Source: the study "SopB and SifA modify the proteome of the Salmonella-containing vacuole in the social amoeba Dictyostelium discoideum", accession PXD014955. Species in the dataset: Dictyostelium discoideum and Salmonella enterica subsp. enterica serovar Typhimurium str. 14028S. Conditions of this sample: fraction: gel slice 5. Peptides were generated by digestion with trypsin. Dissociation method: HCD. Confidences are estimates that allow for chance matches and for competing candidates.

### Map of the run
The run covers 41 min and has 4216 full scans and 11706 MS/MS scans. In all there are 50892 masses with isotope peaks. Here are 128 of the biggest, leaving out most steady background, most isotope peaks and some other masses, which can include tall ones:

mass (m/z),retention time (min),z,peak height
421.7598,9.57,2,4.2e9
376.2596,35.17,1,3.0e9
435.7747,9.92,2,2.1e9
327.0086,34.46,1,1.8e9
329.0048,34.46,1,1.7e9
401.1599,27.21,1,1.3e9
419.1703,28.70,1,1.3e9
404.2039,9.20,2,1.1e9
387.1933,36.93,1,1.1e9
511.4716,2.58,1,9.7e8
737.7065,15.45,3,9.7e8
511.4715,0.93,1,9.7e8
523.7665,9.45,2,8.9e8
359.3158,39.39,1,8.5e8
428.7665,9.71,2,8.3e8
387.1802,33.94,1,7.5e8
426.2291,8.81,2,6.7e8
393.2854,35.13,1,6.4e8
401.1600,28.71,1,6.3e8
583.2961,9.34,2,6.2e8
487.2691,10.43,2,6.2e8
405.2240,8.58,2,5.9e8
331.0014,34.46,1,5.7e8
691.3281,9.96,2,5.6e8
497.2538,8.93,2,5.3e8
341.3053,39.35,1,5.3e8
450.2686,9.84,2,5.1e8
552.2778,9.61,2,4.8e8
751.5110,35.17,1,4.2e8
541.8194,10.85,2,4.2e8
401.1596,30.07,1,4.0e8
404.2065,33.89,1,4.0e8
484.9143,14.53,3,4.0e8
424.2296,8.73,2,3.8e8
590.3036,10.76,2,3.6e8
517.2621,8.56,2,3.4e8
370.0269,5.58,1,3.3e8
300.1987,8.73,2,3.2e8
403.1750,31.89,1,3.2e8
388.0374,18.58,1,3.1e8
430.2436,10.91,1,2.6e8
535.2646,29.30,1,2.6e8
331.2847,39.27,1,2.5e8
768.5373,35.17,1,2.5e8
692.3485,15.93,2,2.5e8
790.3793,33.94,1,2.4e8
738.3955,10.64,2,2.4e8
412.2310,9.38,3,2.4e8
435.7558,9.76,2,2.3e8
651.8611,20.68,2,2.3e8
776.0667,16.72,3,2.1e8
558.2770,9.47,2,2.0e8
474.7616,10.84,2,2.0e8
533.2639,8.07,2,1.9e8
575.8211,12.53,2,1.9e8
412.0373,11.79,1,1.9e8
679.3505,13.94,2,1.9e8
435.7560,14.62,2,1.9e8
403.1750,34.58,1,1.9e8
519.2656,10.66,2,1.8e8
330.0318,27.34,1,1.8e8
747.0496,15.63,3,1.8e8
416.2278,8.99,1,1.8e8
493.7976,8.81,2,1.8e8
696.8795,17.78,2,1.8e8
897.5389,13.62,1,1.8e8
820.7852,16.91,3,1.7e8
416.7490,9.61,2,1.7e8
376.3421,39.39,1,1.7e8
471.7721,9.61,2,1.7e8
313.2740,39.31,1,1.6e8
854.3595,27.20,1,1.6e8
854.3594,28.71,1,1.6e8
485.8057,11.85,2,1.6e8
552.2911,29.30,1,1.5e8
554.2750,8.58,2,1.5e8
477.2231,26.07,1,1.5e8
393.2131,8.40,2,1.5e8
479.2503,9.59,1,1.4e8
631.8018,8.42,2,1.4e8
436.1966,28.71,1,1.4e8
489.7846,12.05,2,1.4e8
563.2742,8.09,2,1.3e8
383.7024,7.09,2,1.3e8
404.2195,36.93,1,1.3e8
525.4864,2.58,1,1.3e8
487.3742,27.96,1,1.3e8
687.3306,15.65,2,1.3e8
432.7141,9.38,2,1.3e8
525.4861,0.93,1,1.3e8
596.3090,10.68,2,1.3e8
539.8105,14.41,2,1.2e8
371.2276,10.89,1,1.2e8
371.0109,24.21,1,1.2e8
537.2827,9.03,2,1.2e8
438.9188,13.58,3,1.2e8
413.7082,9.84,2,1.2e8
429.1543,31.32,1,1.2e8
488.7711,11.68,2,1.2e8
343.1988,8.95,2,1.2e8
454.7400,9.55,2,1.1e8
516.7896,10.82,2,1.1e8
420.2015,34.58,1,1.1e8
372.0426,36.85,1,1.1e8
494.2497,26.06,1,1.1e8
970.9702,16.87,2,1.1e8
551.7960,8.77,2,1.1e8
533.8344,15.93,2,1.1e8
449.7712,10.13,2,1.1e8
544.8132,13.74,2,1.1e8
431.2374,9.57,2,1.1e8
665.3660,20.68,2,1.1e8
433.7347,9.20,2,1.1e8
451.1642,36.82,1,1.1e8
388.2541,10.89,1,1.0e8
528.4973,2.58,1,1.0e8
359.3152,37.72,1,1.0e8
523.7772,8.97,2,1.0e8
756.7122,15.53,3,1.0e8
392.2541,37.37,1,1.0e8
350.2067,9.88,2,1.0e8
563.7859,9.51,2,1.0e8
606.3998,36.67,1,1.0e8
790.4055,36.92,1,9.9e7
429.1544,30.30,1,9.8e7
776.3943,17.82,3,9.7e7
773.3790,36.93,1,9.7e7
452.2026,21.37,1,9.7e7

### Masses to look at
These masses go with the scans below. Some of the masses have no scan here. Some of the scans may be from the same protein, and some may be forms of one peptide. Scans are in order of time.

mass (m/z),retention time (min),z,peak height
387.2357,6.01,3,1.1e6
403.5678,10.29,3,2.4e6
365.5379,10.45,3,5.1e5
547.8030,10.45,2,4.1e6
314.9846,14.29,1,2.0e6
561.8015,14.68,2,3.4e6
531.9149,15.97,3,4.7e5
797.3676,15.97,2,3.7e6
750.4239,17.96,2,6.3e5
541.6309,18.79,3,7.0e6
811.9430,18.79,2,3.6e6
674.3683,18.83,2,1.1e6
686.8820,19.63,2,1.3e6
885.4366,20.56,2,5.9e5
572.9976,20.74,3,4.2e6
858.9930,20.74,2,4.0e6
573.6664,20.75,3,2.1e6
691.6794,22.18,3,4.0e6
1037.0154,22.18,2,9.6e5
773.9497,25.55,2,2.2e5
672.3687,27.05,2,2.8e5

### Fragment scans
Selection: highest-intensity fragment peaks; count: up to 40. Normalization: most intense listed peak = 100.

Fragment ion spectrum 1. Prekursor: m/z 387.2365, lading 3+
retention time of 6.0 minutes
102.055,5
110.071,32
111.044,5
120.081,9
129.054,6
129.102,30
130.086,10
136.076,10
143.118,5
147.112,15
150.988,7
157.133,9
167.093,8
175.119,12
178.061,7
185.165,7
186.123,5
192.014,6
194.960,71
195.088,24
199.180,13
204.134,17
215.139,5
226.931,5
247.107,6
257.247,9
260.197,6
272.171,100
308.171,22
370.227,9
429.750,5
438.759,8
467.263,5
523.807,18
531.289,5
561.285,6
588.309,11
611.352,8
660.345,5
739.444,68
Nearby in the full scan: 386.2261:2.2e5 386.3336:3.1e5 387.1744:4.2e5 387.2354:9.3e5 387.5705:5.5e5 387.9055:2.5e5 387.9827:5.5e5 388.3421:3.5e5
Putative IDs:
1. ILGHPIERPK [very strong]
Source protein: Citrate synthase, mitochondrial (cs, Q553V1)
Ion assignments: y6 at 739.444; Imm-H at 110.071; y1-H2O at 129.102; int LGH at 308.171; y9²⁺ at 523.807; y1 at 147.112; a2 at 199.180; y1-NH3 at 130.086; y6²⁺ at 370.227; y7²⁺ at 438.759; y8²⁺ at 467.263; y7-H2O²⁺ at 429.750; Imm-E at 102.055

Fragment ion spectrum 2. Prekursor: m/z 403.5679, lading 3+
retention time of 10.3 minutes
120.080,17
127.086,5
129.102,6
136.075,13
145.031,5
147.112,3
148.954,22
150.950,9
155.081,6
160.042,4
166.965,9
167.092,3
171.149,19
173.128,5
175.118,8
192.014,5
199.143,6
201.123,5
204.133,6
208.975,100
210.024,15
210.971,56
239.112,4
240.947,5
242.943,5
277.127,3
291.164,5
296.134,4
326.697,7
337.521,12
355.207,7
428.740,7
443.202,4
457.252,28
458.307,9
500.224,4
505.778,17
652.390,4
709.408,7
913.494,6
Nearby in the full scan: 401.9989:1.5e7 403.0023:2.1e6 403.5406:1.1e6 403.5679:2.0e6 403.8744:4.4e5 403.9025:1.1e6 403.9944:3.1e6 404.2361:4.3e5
Putative IDs:
1. VVPGFGH[+57.0215]AVLR [strong]
Source protein: Citrate synthase, mitochondrial (cs, Q553V1)
Ion assignments: y8²⁺ at 457.252; a2 at 171.149; y9²⁺ at 505.778; Imm-F at 120.080; y9³⁺ at 337.521; y4 at 458.307; y1 at 175.118; y6²⁺ at 355.207; y5²⁺ at 326.697; y7²⁺ at 428.740; y6 at 709.408; y8 at 913.494; b2 at 199.143; y5 at 652.390

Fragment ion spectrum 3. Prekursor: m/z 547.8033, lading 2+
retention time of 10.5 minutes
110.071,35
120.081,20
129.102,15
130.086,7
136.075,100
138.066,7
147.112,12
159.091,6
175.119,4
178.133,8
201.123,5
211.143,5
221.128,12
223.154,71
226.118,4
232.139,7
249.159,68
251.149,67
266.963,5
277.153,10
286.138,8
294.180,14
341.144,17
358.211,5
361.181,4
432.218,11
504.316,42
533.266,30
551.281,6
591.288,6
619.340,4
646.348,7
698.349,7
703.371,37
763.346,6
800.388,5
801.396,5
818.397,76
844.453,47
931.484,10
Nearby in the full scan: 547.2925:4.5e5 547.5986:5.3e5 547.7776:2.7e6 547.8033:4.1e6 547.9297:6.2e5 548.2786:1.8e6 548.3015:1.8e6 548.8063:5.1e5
Putative IDs:
1. HLPQDPLFK [very strong]
Source protein: Citrate synthase, mitochondrial (cs, Q553V1)
Ion assignments: a2 at 223.154; b2 at 251.149; y7 at 844.453; y4 at 504.316; Imm-H at 110.071; Imm-F at 120.081; int PQD at 341.144; y1-H2O at 129.102; y2 at 294.180; y1 at 147.112; y2-NH3 at 277.153; y1-NH3 at 130.086; int PQDPLF at 698.349; int PQDPL at 551.281; b5 at 591.288; int LP at 211.143; int PLF at 358.211; int PQ at 226.118; y5 at 619.340

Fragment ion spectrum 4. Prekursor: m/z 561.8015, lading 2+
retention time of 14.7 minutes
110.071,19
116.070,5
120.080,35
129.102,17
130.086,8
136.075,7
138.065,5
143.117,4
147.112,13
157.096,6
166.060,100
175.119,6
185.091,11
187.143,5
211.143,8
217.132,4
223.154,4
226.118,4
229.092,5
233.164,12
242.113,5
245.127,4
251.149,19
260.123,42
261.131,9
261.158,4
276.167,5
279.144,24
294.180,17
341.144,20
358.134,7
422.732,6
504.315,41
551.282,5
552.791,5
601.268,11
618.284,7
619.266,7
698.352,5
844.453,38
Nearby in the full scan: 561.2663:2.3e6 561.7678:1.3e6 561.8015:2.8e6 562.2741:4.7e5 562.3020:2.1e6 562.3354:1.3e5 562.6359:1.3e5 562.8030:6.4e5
Against scan 3, the neutral mass is about 28.00 Da heavier. The peaks in common include that scan's y1, y2, y4 and y7. Shifted by that mass: scan 3's b2 to 279.144.
Putative IDs:
1. [+27.9949]-HLPQDPLFK [strong]
Source protein: Citrate synthase, mitochondrial (cs, Q553V1)
Ion assignments: b1 at 166.060; y4 at 504.315; y7 at 844.453; Imm-F at 120.080; b2 at 279.144; int PQD at 341.144; Imm-H at 110.071; a2 at 251.149; y2 at 294.180; y1-H2O at 129.102; y1 at 147.112; int LF-CO at 233.164; b5-H2O at 601.268; b2-H2O at 261.131; y1-NH3 at 130.086; int LP at 211.143; y7²⁺ at 422.732; a1 at 138.065; int PQDPLF at 698.352; int PQDPL at 551.282; y2-H2O at 276.167; precursor-H2O²⁺ at 552.791; int LF at 261.158; int PQ at 226.118

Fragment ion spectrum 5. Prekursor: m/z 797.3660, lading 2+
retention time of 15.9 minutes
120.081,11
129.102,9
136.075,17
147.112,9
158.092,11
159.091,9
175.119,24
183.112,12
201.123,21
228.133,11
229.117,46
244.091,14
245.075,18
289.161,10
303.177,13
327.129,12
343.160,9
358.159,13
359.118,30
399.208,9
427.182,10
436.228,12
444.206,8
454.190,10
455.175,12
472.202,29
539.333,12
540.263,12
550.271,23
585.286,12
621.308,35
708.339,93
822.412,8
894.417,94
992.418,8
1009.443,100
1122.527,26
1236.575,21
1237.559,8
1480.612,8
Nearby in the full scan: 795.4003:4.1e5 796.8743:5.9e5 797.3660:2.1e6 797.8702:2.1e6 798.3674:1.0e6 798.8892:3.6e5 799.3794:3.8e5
Putative IDs:
1. IDENLDWSANFNR [very strong]
Source protein: Citrate synthase, mitochondrial (cs, Q553V1)
Ion assignments: y8 at 1009.443; y7 at 894.417; y6 at 708.339; b2 at 229.117; y5 at 621.308; int DEN at 359.118; b4 at 472.202; y9 at 1122.527; y1 at 175.119; y4 at 550.271; a2 at 201.123; y10 at 1236.575; int DE at 245.075; int EN at 244.091; b3 at 358.159; y3 at 436.228; b4-NH3 at 455.175; b5 at 585.286; Imm-F at 120.081; int NL at 228.133; y1-NH3 at 158.092; y2 at 289.161; b4-H2O at 454.190; Imm-W at 159.091; int NLD at 343.160; a4 at 444.206; y8-NH3 at 992.418

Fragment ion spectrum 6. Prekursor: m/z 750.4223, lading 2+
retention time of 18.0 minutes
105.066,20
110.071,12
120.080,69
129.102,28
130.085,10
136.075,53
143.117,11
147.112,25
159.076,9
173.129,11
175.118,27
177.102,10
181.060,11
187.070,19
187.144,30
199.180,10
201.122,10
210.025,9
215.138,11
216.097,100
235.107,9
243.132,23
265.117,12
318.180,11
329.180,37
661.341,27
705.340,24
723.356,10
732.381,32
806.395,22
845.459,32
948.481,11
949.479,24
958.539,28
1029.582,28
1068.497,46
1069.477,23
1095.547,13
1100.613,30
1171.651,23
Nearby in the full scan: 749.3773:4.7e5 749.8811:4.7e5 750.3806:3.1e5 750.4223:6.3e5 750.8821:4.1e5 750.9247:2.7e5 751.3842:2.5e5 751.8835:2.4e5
Putative IDs:
1. SQLAAAILALQGESK [very strong]
Source protein: Citrate synthase, mitochondrial (cs, Q553V1)
Ion assignments: b2 at 216.097; b3 at 329.180; y7 at 732.381; y8 at 845.459; y11 at 1100.613; y10 at 1029.582; y9 at 958.539; y1-H2O at 129.102; y6 at 661.341; y1 at 147.112; y12 at 1171.651; y1-NH3 at 130.085

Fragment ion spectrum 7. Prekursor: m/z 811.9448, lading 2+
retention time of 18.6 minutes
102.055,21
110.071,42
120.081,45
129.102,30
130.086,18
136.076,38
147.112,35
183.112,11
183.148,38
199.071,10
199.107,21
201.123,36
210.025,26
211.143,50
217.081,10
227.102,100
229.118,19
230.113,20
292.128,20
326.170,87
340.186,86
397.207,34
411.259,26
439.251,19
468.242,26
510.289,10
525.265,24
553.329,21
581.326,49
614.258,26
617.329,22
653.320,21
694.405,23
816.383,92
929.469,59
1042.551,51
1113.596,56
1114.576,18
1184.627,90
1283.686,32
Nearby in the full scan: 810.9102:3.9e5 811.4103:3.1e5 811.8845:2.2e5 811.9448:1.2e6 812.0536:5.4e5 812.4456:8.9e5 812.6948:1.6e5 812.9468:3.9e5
Putative IDs:
1. LPEVAALIYQNTYK [very strong]
Source protein: Citrate synthase, mitochondrial (cs, Q553V1)
Ion assignments: int PE at 227.102; y6 at 816.383; y10 at 1184.627; int PEV at 326.170; b3 at 340.186; y7 at 929.469; y9 at 1113.596; y8 at 1042.551; b2 at 211.143; b6 at 581.326; a2 at 183.148; Imm-Y at 136.076; int EV-CO at 201.123; y1 at 147.112; int PEVA at 397.207; y11 at 1283.686; y1-H2O at 129.102; int PEVAA at 468.242; a4 at 411.259; y4 at 525.265; b7 at 694.405; a6 at 553.329; Imm-E at 102.055; y5 at 653.320; int PE-CO at 199.107; int YQ at 292.128; int EV at 229.118; b4 at 439.251; y1-NH3 at 130.086; b5 at 510.289

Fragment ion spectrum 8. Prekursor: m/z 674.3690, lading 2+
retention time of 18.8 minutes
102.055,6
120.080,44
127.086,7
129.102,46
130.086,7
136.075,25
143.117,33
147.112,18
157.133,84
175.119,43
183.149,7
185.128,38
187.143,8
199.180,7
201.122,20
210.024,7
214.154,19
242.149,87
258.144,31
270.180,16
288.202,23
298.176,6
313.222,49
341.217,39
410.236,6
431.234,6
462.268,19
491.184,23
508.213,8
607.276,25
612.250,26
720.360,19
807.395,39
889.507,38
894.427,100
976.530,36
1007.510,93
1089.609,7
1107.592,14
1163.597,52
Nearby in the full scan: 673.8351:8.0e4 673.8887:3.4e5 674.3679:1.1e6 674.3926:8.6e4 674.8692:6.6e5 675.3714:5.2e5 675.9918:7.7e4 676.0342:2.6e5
Putative IDs:
1. AIGVLSSLVW[+31.9898]DR [strong]
Source protein: Citrate synthase, mitochondrial (cs, Q553V1)
Ion assignments: y7 at 894.427; y8 at 1007.510; b3 at 242.149; a2 at 157.133; y10 at 1163.597; a4 at 313.222; y1 at 175.119; b4 at 341.217; y6 at 807.395; b2 at 185.128; y4 at 607.276; y3-NH3 at 491.184; int LS at 201.122; y5 at 720.360; a3 at 214.154; int IGV at 270.180; y3 at 508.213

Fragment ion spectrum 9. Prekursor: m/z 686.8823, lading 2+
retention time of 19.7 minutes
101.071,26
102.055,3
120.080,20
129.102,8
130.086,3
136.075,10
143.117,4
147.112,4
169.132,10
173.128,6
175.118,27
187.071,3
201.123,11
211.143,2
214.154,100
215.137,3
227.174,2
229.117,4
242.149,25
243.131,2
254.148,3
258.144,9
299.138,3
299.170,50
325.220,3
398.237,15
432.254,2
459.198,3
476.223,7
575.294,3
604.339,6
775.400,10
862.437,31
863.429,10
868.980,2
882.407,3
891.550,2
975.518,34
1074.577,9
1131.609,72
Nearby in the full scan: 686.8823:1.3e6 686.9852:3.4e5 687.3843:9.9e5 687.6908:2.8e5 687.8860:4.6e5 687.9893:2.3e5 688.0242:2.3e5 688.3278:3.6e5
Putative IDs:
1. [+57.0215]-AIGVLSSLVWDR [moderate]
Source protein: Citrate synthase, mitochondrial (cs, Q553V1), if the peptide is right
Ion assignments: a2 at 214.154; y10 at 1131.609; b3 at 299.170; y8 at 975.518; y7 at 862.437; y1 at 175.118; a1 at 101.071; b2 at 242.149; b4 at 398.237; int LS at 201.123; y6 at 775.400; y9 at 1074.577; y3 at 476.223; int LS-CO at 173.128; y4 at 575.294; y3-NH3 at 459.198

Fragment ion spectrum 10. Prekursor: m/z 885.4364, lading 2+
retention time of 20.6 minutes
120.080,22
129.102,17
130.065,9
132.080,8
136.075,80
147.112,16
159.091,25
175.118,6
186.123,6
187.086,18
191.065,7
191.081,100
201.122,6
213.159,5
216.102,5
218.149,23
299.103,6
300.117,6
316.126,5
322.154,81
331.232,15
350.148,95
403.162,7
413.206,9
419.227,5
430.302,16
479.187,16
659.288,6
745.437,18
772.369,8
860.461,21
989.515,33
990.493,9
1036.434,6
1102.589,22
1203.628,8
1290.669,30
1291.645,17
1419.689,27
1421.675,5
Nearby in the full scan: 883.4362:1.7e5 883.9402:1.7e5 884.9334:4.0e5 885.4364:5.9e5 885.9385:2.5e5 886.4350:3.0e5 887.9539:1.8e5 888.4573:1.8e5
Putative IDs:
1. YWESTLEDSLDVIAK isolated at M+1 [very strong]
Source protein: Citrate synthase, mitochondrial (cs, Q553V1)
Ion assignments: b2 at 350.148; a2 at 322.154; Imm-Y at 136.075; y9 at 989.515; y12 at 1290.669; y13 at 1419.689; Imm-W at 159.091; y2 at 218.149; y10 at 1102.589; y8 at 860.461; y7 at 745.437; y1-H2O at 129.102; y1 at 147.112; y4 at 430.302; b3 at 479.187; y3 at 331.232; y11 at 1203.628; y2-NH3 at 201.122; int WE at 316.126; int VI at 213.159

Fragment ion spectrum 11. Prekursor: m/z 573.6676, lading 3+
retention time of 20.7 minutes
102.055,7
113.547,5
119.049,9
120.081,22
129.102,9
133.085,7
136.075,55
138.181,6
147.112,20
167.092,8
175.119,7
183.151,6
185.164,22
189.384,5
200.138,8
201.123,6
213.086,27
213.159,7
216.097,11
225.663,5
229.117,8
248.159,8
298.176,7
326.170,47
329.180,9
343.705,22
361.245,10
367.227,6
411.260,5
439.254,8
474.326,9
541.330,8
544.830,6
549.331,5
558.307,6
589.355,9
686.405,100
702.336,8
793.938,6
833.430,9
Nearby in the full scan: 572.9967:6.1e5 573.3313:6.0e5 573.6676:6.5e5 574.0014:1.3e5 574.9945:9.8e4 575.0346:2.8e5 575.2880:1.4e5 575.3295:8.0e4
Putative IDs:
1. LVSQIYEVVPDILTK isolated at M+2 [very strong]
Source protein: Citrate synthase, mitochondrial (cs, Q553V1)
Ion assignments: y6 at 686.405; Imm-Y at 136.075; int PDI at 326.170; int PD at 213.086; y6²⁺ at 343.705; a2 at 185.164; y1 at 147.112; int SQ at 216.097; y3 at 361.245; y4 at 474.326; int SQI at 329.180; b7 at 833.430; y5 at 589.355; y1-H2O at 129.102; int EV at 229.117; b5 at 541.330; int PDIL at 439.254; y2 at 248.159; b2 at 213.159; Imm-E at 102.055; y14-NH3²⁺ at 793.938; int EV-CO at 201.123

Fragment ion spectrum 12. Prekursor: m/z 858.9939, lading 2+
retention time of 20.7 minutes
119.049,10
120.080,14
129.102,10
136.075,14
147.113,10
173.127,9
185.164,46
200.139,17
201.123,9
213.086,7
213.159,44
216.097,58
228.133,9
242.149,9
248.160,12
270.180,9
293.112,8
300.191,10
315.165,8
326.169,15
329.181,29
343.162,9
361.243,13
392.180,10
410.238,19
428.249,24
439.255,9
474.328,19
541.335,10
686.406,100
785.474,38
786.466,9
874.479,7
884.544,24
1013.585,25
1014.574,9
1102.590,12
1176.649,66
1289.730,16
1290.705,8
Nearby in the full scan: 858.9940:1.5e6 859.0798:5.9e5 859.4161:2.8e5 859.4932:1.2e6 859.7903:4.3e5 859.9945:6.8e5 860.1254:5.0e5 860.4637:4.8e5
Putative IDs:
1. LVSQIYEVVPDILTK [very strong]
Source protein: Citrate synthase, mitochondrial (cs, Q553V1)
Ion assignments: y6 at 686.406; y10 at 1176.649; int SQ at 216.097; a2 at 185.164; b2 at 213.159; y7 at 785.474; int SQI at 329.181; y9 at 1013.585; b4 at 428.249; y8 at 884.544; y4 at 474.328; b4-H2O at 410.238; y11 at 1289.730; int PDI at 326.169; Imm-Y at 136.075; y3 at 361.243; y2 at 248.160; y1-H2O at 129.102; b5 at 541.335; b3 at 300.191; int YEV at 392.180; y1 at 147.113; int PDIL at 439.255; int QI at 242.149; int YE at 293.112; int VSQ at 315.165; int PD at 213.086

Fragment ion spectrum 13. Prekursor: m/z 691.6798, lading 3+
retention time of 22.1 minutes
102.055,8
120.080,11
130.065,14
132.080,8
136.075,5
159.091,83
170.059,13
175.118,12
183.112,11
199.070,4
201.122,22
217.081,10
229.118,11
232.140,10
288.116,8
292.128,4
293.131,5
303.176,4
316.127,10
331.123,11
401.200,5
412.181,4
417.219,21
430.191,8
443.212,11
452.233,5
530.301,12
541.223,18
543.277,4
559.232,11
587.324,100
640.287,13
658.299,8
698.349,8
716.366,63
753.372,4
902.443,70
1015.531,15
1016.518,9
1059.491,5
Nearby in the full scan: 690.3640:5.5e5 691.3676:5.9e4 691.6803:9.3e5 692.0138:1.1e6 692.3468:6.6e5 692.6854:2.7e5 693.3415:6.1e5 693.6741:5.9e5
Putative IDs:
1. EVSNEVLSEAIWEGLNAGR [very strong]
Source protein: Citrate synthase, mitochondrial (cs, Q553V1)
Ion assignments: y6 at 587.324; Imm-W at 159.091; y8 at 902.443; y7 at 716.366; a2 at 201.122; y4 at 417.219; b5-H2O at 541.223; y9 at 1015.531; b6-H2O at 640.287; y1 at 175.118; y5 at 530.301; b2 at 229.118; b5 at 559.232; y8-NH3²⁺ at 443.212; int SNE at 331.123; int SE at 217.081; int WE at 316.127; y2 at 232.140; y7-H2O at 698.349; b4 at 430.191; a1 at 102.055; b6 at 658.299; int SEA at 288.116; int LSEA at 401.200; b7-H2O at 753.372; y3 at 303.176; b4-H2O at 412.181; int SE-H2O at 199.070

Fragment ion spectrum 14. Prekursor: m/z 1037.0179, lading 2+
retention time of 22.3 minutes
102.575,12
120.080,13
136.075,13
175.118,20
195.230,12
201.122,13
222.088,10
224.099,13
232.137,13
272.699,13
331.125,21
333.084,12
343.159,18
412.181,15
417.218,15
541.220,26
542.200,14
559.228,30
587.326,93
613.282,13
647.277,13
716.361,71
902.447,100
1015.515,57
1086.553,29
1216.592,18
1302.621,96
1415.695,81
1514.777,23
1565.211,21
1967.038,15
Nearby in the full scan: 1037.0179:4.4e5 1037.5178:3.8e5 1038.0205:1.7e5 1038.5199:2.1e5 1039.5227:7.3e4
The same neutral mass as scan 13, at another charge and at about the same time. Recurring here: that scan's b5, y1, y2, y4, y6, y7, y8 and y9.
Putative IDs:
1. EVSNEVLSEAIWEGLNAGR [very strong]
Source protein: Citrate synthase, mitochondrial (cs, Q553V1)
Ion assignments: y8 at 902.447; y12 at 1302.621; y6 at 587.326; y13 at 1415.695; y7 at 716.361; y9 at 1015.515; b5 at 559.228; y10 at 1086.553; b5-H2O at 541.220; y14 at 1514.777; y1 at 175.118; int NEV at 343.159; b4-H2O at 412.181; y4 at 417.218; b5-NH3 at 542.200; a2 at 201.122; y2 at 232.137

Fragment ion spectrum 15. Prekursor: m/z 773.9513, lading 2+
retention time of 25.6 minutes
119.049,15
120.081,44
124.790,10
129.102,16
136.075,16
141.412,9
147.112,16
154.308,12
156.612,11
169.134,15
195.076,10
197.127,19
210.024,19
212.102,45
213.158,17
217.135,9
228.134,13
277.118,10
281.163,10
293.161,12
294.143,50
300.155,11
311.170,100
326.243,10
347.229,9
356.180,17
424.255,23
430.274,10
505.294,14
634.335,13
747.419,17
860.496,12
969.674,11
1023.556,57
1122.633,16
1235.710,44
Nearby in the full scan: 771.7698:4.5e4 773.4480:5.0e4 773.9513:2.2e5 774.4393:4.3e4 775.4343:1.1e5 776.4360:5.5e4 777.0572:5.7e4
Putative IDs:
1. NPVLVYLIESALSK isolated at M+1 [very strong]
Source protein: Uncharacterized protein (DDB_G0283949, Q54QC2)
Ion assignments: b3 at 311.170; y9 at 1023.556; b3-NH3 at 294.143; b2 at 212.102; y11 at 1235.710; b4 at 424.255; int PV at 197.127; y7 at 747.419; int VL at 213.158; Imm-Y at 136.075; y1-H2O at 129.102; y10 at 1122.633; y1 at 147.112; int PV-CO at 169.134; y5 at 505.294; y6 at 634.335; y8 at 860.496; b3-H2O at 293.161; b2-NH3 at 195.076; y3 at 347.229

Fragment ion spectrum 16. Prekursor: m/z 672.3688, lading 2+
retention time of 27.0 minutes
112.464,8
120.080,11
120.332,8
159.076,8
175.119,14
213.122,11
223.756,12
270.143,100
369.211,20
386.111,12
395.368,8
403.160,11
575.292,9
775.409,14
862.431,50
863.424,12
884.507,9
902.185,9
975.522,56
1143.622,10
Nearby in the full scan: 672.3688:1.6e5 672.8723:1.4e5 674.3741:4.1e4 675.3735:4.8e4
Putative IDs:
1. [+27.9949]-AIGVLSSLVWDR [strong]
Source protein: Citrate synthase, mitochondrial (cs, Q553V1)
Ion assignments: b3 at 270.143; y8 at 975.522; y7 at 862.431; b4 at 369.211; y1 at 175.119; y6 at 775.409; b2 at 213.122; y4 at 575.292

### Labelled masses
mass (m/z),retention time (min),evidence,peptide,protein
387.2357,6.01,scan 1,ILGHPIERPK,cs
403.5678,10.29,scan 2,VVPGFGH[+57.0215]AVLR,cs
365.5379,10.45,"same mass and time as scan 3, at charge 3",HLPQDPLFK,cs
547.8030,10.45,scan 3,HLPQDPLFK,cs
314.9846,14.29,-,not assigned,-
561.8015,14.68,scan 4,[+27.9949]-HLPQDPLFK,cs
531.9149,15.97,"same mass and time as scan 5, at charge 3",IDENLDWSANFNR,cs
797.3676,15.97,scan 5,IDENLDWSANFNR,cs
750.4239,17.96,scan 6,SQLAAAILALQGESK,cs
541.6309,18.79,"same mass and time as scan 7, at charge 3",LPEVAALIYQNTYK,cs
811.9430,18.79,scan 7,LPEVAALIYQNTYK,cs
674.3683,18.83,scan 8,AIGVLSSLVW[+31.9898]DR,cs
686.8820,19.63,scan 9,[+57.0215]-AIGVLSSLVWDR (uncertain),"cs, if the peptide is right"
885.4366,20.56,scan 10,YWESTLEDSLDVIAK isolated at M+1,cs
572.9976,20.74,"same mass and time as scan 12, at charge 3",LVSQIYEVVPDILTK,cs
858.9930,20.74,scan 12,LVSQIYEVVPDILTK,cs
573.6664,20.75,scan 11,LVSQIYEVVPDILTK isolated at M+2,cs
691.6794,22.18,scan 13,EVSNEVLSEAIWEGLNAGR,cs
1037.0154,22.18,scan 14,EVSNEVLSEAIWEGLNAGR,cs
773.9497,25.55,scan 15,NPVLVYLIESALSK isolated at M+1,Uncharacterized protein (Q54QC2)
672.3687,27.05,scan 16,[+27.9949]-AIGVLSSLVWDR,cs

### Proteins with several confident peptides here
- Scans 1, 2, 3, 4, 5, 6, 7, 8, 10, 11, 12, 13, 14 and 16: 10 peptides of Citrate synthase, mitochondrial (cs, Q553V1). These scans cover residues 157-171, 185-213, 221-233, 314-343, 359-382 and 421-442 of its 460 residues. Scan 9 may belong here too.